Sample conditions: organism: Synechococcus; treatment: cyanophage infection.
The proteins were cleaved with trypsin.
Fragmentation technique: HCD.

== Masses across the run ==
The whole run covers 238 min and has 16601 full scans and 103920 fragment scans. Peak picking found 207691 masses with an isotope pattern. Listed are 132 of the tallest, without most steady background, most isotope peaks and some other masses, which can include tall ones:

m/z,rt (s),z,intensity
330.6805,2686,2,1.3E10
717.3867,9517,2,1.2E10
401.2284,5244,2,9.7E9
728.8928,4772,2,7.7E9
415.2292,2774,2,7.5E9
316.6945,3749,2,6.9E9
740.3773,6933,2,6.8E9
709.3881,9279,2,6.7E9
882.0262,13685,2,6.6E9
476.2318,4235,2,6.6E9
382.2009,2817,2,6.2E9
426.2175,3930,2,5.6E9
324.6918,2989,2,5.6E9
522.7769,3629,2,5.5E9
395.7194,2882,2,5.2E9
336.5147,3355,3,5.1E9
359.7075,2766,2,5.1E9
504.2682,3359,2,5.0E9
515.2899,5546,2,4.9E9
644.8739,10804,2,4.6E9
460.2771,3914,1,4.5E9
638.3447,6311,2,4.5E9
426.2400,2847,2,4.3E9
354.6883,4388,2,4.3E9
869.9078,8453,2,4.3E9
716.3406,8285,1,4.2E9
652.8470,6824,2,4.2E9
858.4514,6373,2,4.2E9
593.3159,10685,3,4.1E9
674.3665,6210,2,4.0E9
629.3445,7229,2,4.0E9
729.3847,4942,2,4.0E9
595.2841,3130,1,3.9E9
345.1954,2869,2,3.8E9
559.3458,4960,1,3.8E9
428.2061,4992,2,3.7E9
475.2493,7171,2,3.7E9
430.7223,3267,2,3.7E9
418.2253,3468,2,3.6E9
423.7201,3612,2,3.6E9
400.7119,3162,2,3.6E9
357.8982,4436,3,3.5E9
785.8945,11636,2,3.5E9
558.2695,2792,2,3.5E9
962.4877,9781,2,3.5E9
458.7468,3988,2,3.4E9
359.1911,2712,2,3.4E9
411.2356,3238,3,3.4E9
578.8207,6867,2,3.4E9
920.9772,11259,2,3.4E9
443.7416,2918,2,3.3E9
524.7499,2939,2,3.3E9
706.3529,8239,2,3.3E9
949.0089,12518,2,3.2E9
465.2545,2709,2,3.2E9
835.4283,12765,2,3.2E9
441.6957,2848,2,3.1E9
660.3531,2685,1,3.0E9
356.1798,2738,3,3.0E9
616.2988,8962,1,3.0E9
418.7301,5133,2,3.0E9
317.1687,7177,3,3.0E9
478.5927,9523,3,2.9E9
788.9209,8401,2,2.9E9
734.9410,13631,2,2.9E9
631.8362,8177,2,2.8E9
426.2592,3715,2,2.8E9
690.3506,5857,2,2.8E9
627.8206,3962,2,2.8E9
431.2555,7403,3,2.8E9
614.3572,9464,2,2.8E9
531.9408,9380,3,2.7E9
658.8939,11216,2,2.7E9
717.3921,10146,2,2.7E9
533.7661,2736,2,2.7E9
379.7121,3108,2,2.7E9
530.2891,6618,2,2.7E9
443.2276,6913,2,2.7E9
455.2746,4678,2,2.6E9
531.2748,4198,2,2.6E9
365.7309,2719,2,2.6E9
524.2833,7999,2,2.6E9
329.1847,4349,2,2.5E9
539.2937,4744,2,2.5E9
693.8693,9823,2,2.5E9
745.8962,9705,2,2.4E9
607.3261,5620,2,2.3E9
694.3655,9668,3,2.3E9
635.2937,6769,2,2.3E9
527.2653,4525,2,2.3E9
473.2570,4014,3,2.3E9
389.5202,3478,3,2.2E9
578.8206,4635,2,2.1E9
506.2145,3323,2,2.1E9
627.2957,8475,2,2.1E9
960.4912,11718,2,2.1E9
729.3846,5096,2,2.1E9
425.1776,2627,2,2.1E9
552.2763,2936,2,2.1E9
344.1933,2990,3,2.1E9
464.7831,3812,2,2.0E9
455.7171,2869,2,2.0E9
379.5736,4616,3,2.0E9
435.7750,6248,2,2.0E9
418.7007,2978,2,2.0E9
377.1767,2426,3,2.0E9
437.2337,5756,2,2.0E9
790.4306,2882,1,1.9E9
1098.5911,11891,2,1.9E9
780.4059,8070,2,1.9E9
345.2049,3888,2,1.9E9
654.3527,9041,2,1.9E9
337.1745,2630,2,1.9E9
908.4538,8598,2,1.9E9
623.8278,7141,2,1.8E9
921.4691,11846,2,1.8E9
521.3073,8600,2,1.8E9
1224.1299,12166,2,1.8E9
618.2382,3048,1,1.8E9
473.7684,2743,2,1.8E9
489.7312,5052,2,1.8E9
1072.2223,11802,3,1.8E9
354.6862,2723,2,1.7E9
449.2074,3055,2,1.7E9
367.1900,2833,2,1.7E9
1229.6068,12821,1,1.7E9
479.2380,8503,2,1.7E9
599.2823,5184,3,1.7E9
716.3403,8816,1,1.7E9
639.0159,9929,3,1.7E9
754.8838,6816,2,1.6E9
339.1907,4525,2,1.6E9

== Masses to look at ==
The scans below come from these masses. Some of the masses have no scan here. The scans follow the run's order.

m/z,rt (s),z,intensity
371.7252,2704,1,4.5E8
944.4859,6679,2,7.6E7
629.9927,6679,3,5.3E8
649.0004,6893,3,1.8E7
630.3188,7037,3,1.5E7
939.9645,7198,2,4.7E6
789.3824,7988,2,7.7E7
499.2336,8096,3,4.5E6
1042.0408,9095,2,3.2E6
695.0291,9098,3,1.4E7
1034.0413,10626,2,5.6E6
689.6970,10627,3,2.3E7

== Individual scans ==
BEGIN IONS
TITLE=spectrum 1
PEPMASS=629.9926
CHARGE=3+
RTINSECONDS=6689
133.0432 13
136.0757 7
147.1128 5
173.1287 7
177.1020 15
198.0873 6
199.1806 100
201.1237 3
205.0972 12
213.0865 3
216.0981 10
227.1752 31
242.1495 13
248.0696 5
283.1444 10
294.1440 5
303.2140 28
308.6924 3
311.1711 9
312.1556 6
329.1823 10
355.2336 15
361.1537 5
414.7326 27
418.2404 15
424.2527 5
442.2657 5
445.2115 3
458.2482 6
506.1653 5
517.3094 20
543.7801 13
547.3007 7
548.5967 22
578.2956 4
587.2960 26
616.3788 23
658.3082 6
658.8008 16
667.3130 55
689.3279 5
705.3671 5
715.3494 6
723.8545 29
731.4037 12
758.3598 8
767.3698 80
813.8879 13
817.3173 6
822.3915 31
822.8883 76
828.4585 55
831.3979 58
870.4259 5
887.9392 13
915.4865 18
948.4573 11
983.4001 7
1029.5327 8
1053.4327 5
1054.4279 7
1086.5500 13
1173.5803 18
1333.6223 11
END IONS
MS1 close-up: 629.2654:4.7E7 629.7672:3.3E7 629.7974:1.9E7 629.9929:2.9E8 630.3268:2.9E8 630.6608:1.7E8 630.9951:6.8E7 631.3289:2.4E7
Peaks accounted for: 133.0432 = C(cam) immonium, 147.1128 = y1, 173.1287 = SL-28 internal, 198.0873 = QS-18 internal, 199.1806 = a2, 201.1237 = SL internal, 213.0865 = PD internal, 216.0981 = QS internal, 227.1752 = b2, 242.1495 = LQ internal, 248.0696 = C[+57.0215]S internal, 303.2140 = y2, 308.6924 = y5^2+, 311.1711 = LQS-18 internal, 312.1556 = PDV internal, 329.1823 = LQS internal, 355.2336 = b3, 361.1537 = SLC[+57.0215] internal, 414.7326 = y7^2+, 418.2404 = y3, 424.2527 = b4-18, 442.2657 = b4, 458.2482 = y8^2+, 517.3094 = y4, 543.7801 = y10^2+, 578.2956 = y11-18^2+, 587.2960 = y11^2+, 616.3788 = y5, 658.3082 = y12-18^2+, 658.8008 = y12-17^2+, 667.3130 = y12^2+, 723.8545 = y13^2+, 731.4037 = y6, 758.3598 = y14-18^2+, 767.3698 = y14^2+, 822.3915 = y15-18^2+, 822.8883 = y15-17^2+, 828.4585 = y7, 831.3979 = y15^2+, 887.9392 = y16^2+, 915.4865 = y8, 1029.5327 = y9, 1086.5500 = y10, 1173.5803 = y11, 1333.6223 = y12
Sequence: LLQSLC[+57.0215]SGNSPDVVDRK
Certainty: 99%

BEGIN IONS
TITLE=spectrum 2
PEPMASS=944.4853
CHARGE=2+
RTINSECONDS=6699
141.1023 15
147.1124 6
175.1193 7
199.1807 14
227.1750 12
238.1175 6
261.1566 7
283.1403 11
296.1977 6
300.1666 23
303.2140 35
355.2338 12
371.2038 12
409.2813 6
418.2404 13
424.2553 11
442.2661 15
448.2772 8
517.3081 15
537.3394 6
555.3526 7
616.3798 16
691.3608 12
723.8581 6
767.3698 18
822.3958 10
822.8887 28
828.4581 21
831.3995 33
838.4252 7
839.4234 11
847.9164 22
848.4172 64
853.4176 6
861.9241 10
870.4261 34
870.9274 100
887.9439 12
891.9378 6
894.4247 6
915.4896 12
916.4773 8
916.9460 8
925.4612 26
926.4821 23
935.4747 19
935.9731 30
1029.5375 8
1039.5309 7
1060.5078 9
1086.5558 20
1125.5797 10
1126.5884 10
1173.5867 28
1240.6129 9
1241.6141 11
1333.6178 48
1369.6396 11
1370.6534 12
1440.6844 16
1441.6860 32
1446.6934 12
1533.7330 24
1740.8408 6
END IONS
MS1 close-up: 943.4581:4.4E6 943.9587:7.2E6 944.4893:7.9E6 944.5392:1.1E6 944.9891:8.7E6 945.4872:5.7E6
The same neutral mass as scan 1, in a different charge state and at about the same time. The peaks in common include scan 1's y9, y10, y11, y12, y13^2+, y14^2+, y15^2+ and y16^2+.
Peaks accounted for: 147.1124 = y1, 199.1807 = a2, 227.1750 = b2, 303.2140 = y2, 355.2338 = b3, 371.2038 = VDR internal, 418.2404 = y3, 424.2553 = b4-18, 442.2661 = b4, 517.3081 = y4, 537.3394 = b5-18, 555.3526 = b5, 616.3798 = y5, 723.8581 = y13^2+, 767.3698 = y14^2+, 822.3958 = y15-18^2+, 822.8887 = y15-17^2+, 828.4581 = y7, 831.3995 = y15^2+, 887.9439 = y16^2+, 915.4896 = y8, 935.4747 = prec-18^2+, 935.9731 = prec-17^2+, 1029.5375 = y9, 1060.5078 = b10, 1086.5558 = y10, 1173.5867 = y11, 1333.6178 = y12, 1446.6934 = y13, 1533.7330 = y14
Sequence: LLQSLC[+57.0215]SGNSPDVVDRK
Certainty: 99%

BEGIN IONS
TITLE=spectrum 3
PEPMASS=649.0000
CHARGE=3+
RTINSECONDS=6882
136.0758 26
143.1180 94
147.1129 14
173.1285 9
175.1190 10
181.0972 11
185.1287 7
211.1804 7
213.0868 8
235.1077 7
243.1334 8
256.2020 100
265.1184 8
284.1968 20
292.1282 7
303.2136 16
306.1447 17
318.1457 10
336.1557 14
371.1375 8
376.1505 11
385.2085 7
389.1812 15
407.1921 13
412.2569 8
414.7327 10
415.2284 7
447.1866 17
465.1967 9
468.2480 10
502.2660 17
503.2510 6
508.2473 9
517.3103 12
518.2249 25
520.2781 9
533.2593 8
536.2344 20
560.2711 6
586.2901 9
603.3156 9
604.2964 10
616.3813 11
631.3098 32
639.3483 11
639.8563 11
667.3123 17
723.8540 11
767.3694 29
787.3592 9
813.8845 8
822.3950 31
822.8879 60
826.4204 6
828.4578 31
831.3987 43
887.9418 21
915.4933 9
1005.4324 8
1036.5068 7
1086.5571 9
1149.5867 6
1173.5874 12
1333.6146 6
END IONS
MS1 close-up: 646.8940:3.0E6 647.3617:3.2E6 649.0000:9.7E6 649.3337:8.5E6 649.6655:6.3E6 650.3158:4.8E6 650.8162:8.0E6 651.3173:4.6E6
Compared with scan 2, this peptide measures about 57.02 Da heavier. Shared peaks include scan 2's y8, y10, y11, y12, y13^2+, y14^2+, y15^2+ and y16^2+. Moved by the same mass: scan 2's b2 to 284.1968, b3 to 412.2569.
Peaks accounted for: 143.1180 = a1, 147.1129 = y1, 213.0868 = PD internal, 256.2020 = a2, 284.1968 = b2, 303.2136 = y2, 412.2569 = b3, 414.7327 = y7^2+, 517.3103 = y4, 616.3813 = y5, 667.3123 = y12^2+, 723.8540 = y13^2+, 767.3694 = y14^2+, 822.3950 = y15-18^2+, 822.8879 = y15-17^2+, 828.4578 = y7, 831.3987 = y15^2+, 887.9418 = y16^2+, 915.4933 = y8, 1086.5571 = y10, 1173.5874 = y11, 1333.6146 = y12
Sequence: [+57.0215]-LLQSLC[+57.0215]SGNSPDVVDRK
Certainty: 80%
Next best: anything else (prob. 20%)

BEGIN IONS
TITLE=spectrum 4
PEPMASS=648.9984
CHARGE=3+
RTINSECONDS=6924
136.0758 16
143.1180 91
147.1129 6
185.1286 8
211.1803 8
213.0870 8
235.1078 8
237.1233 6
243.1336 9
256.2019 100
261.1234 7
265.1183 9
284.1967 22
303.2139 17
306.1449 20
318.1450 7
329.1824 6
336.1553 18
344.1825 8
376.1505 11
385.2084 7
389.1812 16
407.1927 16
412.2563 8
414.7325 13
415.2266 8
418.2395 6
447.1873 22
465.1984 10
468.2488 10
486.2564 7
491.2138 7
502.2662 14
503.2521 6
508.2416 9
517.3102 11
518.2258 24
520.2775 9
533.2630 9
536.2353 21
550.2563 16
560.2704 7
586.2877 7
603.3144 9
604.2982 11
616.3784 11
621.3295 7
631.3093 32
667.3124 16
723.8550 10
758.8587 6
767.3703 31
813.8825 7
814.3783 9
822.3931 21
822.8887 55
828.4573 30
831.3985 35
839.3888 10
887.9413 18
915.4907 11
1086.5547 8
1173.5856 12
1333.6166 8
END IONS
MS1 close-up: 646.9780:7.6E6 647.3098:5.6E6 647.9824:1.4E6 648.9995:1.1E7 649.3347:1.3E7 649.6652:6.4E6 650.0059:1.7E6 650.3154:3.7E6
Relative to scan 2, this peptide measures about 57.02 Da heavier. Shared peaks include that scan's y8, y10, y11, y12, y13^2+, y14^2+, y15^2+ and y16^2+. Moved by the same mass: that scan's b2 to 284.1967, b3 to 412.2563.
Peaks accounted for: 143.1180 = a1, 147.1129 = y1, 213.0870 = PD internal, 256.2019 = a2, 284.1967 = b2, 303.2139 = y2, 329.1824 = LQS internal, 412.2563 = b3, 414.7325 = y7^2+, 418.2395 = y3, 517.3102 = y4, 616.3784 = y5, 667.3124 = y12^2+, 723.8550 = y13^2+, 758.8587 = y14-17^2+, 767.3703 = y14^2+, 822.3931 = y15-18^2+, 822.8887 = y15-17^2+, 828.4573 = y7, 831.3985 = y15^2+, 887.9413 = y16^2+, 915.4907 = y8, 1086.5547 = y10, 1173.5856 = y11, 1333.6166 = y12
Sequence: [+57.0215]-LLQSLC[+57.0215]SGNSPDVVDRK
Certainty: 85%
Next best: anything else (prob. 15%)

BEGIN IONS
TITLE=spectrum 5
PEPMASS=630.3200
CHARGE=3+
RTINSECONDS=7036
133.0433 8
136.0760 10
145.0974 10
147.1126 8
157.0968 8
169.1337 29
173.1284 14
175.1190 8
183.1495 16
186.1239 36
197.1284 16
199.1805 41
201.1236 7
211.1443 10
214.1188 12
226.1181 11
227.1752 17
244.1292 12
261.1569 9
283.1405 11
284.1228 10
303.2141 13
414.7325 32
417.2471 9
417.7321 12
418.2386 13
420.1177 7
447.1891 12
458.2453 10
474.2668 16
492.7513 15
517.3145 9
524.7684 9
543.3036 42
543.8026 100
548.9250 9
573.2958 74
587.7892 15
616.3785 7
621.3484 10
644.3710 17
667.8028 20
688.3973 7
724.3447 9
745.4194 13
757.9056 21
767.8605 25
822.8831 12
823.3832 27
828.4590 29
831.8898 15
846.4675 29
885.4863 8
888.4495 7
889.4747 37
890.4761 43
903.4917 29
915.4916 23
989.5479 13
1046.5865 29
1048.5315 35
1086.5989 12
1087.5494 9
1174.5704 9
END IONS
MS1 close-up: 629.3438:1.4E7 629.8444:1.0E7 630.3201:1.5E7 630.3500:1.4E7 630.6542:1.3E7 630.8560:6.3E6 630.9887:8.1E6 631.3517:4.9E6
Relative to scan 2, the neutral mass is about 0.98 Da heavier. Shared peaks include scan 2's b2, y1, y2, y3, y4, y5, y7 and y8. Shifted by that mass, divided by the ion's charge: that scan's y10 to 1087.5494, y11 to 1174.5704, y13^2+ to 724.3447, y14^2+ to 767.8605, y15^2+ to 831.8898.
Peaks accounted for: 133.0433 = C(cam) immonium, 147.1126 = y1, 199.1805 = a2, 227.1752 = b2, 303.2141 = y2, 414.7325 = y7^2+, 418.2386 = y3, 420.1177 = C[+57.0215]SGN[+0.9840] internal, 458.2453 = y8^2+, 517.3145 = y4, 587.7892 = y11^2+, 616.3785 = y5, 667.8028 = y12^2+, 724.3447 = y13^2+, 767.8605 = y14^2+, 822.8831 = y15-18^2+, 823.3832 = y15-17^2+, 828.4590 = y7, 831.8898 = y15^2+, 915.4916 = y8, 1087.5494 = y10, 1174.5704 = y11
Sequence: LLQSLC[+57.0215]SGN[+0.9840]SPDVVDRK
Certainty: 98%

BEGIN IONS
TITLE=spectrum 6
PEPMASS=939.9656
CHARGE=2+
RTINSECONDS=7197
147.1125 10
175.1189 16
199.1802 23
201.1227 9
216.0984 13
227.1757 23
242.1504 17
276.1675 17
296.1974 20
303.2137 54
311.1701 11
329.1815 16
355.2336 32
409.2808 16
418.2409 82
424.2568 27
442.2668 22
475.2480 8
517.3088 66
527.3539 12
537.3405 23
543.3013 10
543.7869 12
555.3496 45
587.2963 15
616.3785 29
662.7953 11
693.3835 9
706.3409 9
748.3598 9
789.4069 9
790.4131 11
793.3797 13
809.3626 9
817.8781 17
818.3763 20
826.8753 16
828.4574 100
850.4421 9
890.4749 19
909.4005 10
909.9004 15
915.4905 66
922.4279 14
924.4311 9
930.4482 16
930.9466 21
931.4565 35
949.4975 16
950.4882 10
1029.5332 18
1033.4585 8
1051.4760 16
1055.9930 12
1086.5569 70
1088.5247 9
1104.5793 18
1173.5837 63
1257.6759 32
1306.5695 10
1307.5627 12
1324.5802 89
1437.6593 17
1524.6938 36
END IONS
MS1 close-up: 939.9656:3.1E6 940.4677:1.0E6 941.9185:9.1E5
Compared with scan 1, the neutral mass is about 9.04 Da lighter. Shared peaks include scan 1's y4, y5, y7, y8, y9, y10, y11 and y11^2+. Shifted by that mass, divided by the ion's charge: that scan's y12 to 1324.5802, y12^2+ to 662.7953, y15^2+ to 826.8753.
Peaks accounted for: 147.1125 = y1, 199.1802 = a2, 201.1227 = SL internal, 216.0984 = QS internal, 227.1757 = b2, 242.1504 = LQ internal, 303.2137 = y2, 311.1701 = LQS-18 internal, 329.1815 = LQS internal, 355.2336 = b3, 418.2409 = y3, 424.2568 = b4-18, 442.2668 = b4, 517.3088 = y4, 527.3539 = a5, 537.3405 = b5-18, 555.3496 = b5, 587.2963 = y11^2+, 616.3785 = y5, 662.7953 = y12^2+, 706.3409 = b6, 793.3797 = b7, 817.8781 = y15-18^2+, 818.3763 = y15-18^2+ isotope, 826.8753 = y15^2+, 828.4574 = y7, 915.4905 = y8, 931.4565 = prec-17^2+, 1029.5332 = y9, 1033.4585 = b10-18, 1051.4760 = b10, 1086.5569 = y10, 1173.5837 = y11, 1306.5695 = y12-18, 1307.5627 = y12-17, 1324.5802 = y12, 1437.6593 = y13, 1524.6938 = y14
Sequence: LLQSLC[+47.9847]SGNSPDVVDRK
Certainty: 90%

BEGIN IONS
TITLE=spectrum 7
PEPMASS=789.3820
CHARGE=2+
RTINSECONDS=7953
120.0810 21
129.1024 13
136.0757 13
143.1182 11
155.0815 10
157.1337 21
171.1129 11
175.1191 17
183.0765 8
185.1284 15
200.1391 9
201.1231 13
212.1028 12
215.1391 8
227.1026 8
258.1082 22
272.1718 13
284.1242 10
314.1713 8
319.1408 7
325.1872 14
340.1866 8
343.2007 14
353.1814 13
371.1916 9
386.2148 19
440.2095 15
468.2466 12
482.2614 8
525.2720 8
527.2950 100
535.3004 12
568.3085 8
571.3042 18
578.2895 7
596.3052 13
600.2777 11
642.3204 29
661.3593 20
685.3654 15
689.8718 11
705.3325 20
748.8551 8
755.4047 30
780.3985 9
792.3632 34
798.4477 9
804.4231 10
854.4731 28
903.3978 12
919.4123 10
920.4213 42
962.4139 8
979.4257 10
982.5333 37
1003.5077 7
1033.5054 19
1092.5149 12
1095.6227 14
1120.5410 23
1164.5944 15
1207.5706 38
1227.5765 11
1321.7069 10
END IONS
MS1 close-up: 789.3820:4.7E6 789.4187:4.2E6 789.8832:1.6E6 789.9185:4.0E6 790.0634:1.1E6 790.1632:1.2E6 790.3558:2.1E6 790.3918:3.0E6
Peaks accounted for: 120.0810 = F immonium, 175.1191 = y1, 183.0765 = b2-18, 258.1082 = b3, 272.1718 = y2, 343.2007 = a4, 353.1814 = b4-18, 371.1916 = b4, 386.2148 = y3, 440.2095 = b5-18, 705.3325 = y6, 792.3632 = y7, 903.3978 = y8-17, 920.4213 = y8, 1033.5054 = y9, 1120.5410 = y10, 1207.5706 = y11
Sequence: EAGLSSIQSGFDNPR
Certainty: 99%
Probably mixed in: GAAGPELQVIDPSPAR, 2+, precursor 789.42. Ions: 527.2950 = y5, 596.3052 = b7, 642.3204 = y6, 755.4047 = y7, 854.4731 = y8, 982.5333 = y9, 1095.6227 = y10, 1321.7069 = y12

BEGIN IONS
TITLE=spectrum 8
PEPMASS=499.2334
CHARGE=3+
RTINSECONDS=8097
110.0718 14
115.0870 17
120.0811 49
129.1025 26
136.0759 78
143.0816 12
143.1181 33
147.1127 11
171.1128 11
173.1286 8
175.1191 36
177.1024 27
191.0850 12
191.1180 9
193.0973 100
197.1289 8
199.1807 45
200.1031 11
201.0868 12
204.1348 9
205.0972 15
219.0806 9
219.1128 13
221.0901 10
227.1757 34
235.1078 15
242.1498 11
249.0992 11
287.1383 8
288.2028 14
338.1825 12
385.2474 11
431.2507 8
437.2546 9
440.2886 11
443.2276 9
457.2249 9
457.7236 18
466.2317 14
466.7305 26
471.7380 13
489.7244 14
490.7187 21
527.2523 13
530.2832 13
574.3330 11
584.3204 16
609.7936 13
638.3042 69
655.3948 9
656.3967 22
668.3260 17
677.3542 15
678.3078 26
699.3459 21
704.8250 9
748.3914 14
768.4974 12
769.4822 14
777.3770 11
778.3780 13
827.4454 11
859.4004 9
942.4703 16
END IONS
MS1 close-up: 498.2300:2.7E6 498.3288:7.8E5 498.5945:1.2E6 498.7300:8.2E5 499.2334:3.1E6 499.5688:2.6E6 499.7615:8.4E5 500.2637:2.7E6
Peaks accounted for: 120.0811 = F immonium, 136.0759 = Y immonium, 175.1191 = y1, 193.0973 = a2, 221.0901 = b2, 338.1825 = y2, 437.2546 = y3, 471.7380 = y7^2+, 527.2523 = y8-18^2+, 584.3204 = y4, 609.7936 = y9^2+, 638.3042 = y10^2+, 699.3459 = y5, 827.4454 = y6, 942.4703 = y7
Sequence: GYGFEDKDFVYR
Certainty: 99%

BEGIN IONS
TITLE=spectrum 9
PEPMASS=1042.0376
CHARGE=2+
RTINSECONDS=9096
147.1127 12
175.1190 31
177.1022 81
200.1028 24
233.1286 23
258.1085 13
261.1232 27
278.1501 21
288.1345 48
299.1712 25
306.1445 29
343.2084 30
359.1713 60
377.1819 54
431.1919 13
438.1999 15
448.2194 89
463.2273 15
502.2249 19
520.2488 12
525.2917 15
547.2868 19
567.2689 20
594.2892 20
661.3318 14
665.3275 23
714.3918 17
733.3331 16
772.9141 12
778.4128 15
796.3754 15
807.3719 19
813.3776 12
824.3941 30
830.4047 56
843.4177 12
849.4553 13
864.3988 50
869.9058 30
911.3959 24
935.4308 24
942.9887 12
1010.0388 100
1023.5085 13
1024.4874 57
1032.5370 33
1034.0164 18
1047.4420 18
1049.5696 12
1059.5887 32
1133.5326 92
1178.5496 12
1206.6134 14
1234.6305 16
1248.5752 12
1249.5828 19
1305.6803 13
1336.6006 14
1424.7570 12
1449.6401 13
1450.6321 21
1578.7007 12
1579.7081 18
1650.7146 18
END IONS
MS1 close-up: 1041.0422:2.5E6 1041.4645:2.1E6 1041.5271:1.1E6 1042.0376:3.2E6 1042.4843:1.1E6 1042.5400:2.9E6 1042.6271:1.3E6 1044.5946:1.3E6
Peaks accounted for: 147.1127 = y1, 200.1028 = b2, 299.1712 = b3, 438.1999 = y4, 463.2273 = HDLP internal, 520.2488 = y5-17, 594.2892 = y6, 665.3275 = y7, 778.4128 = y8, 796.3754 = b7, 843.4177 = y16^2+, 849.4553 = y9, 911.3959 = b8, 1010.0388 = prec-64^2+, 1024.4874 = b9, 1059.5887 = y11, 1234.6305 = b11, 1424.7570 = y14
Sequence: AQVVTC[+57.0215]HDLPIALAGVM[+15.9949]GSK
Certainty: 99%

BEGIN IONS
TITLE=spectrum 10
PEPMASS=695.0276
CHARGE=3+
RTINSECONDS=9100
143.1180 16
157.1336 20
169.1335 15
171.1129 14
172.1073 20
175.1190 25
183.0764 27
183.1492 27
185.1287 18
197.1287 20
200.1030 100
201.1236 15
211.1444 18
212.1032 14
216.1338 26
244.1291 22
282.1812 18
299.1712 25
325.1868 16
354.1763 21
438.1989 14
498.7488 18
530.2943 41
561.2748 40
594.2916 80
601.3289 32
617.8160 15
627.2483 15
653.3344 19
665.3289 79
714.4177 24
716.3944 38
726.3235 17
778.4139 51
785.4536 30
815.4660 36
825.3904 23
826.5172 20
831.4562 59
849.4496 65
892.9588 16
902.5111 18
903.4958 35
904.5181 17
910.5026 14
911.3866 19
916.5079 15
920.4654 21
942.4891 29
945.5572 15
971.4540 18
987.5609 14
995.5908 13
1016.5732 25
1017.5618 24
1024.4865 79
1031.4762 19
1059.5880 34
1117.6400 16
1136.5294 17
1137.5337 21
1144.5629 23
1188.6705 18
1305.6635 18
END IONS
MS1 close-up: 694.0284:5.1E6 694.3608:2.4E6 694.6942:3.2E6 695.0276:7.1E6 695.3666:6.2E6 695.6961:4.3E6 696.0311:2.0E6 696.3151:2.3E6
Same neutral mass as scan 9, at another charge and at about the same time. Recurring here: that scan's b3, b9, y4, y6, y7, y8, y9 and y11.
Peaks accounted for: 157.1336 = IA-28 internal, 172.1073 = a2, 183.0764 = b2-17, 183.1492 = LP-28 internal, 185.1287 = IA internal, 200.1030 = b2, 201.1236 = VT internal, 211.1444 = LP internal, 216.1338 = y2-18, 282.1812 = PIA internal, 299.1712 = b3, 438.1989 = y4, 530.2943 = y11^2+, 561.2748 = b10^2+, 594.2916 = y6, 601.3289 = y7-64, 617.8160 = b11^2+, 653.3344 = b12^2+, 665.3289 = y7, 714.4177 = y8-64, 778.4139 = y8, 785.4536 = y9-64, 849.4496 = y9, 892.9588 = y17^2+, 942.4891 = y18^2+, 995.5908 = y11-64, 1024.4865 = b9, 1059.5880 = y11, 1305.6635 = b12
Sequence: AQVVTC[+57.0215]HDLPIALAGVM[+15.9949]GSK
Certainty: 99%

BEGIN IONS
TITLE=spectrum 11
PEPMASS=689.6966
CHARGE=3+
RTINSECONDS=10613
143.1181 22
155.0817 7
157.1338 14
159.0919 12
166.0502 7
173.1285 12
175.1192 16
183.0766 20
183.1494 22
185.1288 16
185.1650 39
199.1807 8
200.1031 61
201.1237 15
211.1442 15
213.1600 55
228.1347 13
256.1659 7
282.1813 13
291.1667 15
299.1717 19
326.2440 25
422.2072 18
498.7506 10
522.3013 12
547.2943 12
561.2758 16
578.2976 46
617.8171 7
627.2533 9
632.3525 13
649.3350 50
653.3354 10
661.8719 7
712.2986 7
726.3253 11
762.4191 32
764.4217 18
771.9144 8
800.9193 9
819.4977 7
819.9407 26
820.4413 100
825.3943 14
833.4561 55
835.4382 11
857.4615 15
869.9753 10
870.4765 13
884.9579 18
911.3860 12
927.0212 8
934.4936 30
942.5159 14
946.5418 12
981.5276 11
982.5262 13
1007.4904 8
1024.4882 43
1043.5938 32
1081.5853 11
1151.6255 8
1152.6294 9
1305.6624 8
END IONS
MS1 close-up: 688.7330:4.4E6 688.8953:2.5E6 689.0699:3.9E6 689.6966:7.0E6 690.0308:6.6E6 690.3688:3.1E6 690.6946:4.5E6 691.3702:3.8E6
Compared with scan 9, this peptide measures about 15.99 Da lighter. Shared peaks include that scan's b2, b3 and b9. Moved by the same mass: that scan's y4 to 422.2072, y6 to 578.2976, y7 to 649.3350, y8 to 762.4191, y9 to 833.4561.
Peaks accounted for: 157.1338 = IA-28 internal, 173.1285 = VT-28 internal, 183.0766 = b2-17, 183.1494 = LP-28 internal, 185.1288 = IA internal, 200.1031 = b2, 201.1237 = VT internal, 211.1442 = LP internal, 228.1347 = QV internal, 256.1659 = ALA internal, 282.1813 = PIA internal, 291.1667 = y3, 299.1717 = b3, 422.2072 = y4, 522.3013 = y11^2+, 561.2758 = b10^2+, 578.2976 = y6, 617.8171 = b11^2+, 649.3350 = y7, 653.3354 = b12^2+, 762.4191 = y8, 833.4561 = y9, 884.9579 = y17^2+, 934.4936 = y18^2+, 946.5418 = y10, 1024.4882 = b9, 1043.5938 = y11, 1305.6624 = b12
Sequence: AQVVTC[+57.0215]HDLPIALAGVMGSK
Certainty: 99%

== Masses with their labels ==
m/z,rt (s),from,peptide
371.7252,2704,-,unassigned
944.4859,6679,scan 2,LLQSLC[+57.0215]SGNSPDVVDRK
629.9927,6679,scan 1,LLQSLC[+57.0215]SGNSPDVVDRK
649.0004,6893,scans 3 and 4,[+57.0215]-LLQSLC[+57.0215]SGNSPDVVDRK
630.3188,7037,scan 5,LLQSLC[+57.0215]SGN[+0.9840]SPDVVDRK
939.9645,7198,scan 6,LLQSLC[+47.9847]SGNSPDVVDRK
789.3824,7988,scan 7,EAGLSSIQSGFDNPR
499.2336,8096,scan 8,GYGFEDKDFVYR
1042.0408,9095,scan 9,AQVVTC[+57.0215]HDLPIALAGVM[+15.9949]GSK
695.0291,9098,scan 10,AQVVTC[+57.0215]HDLPIALAGVM[+15.9949]GSK
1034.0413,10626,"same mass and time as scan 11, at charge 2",AQVVTC[+57.0215]HDLPIALAGVMGSK
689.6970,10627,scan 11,AQVVTC[+57.0215]HDLPIALAGVMGSK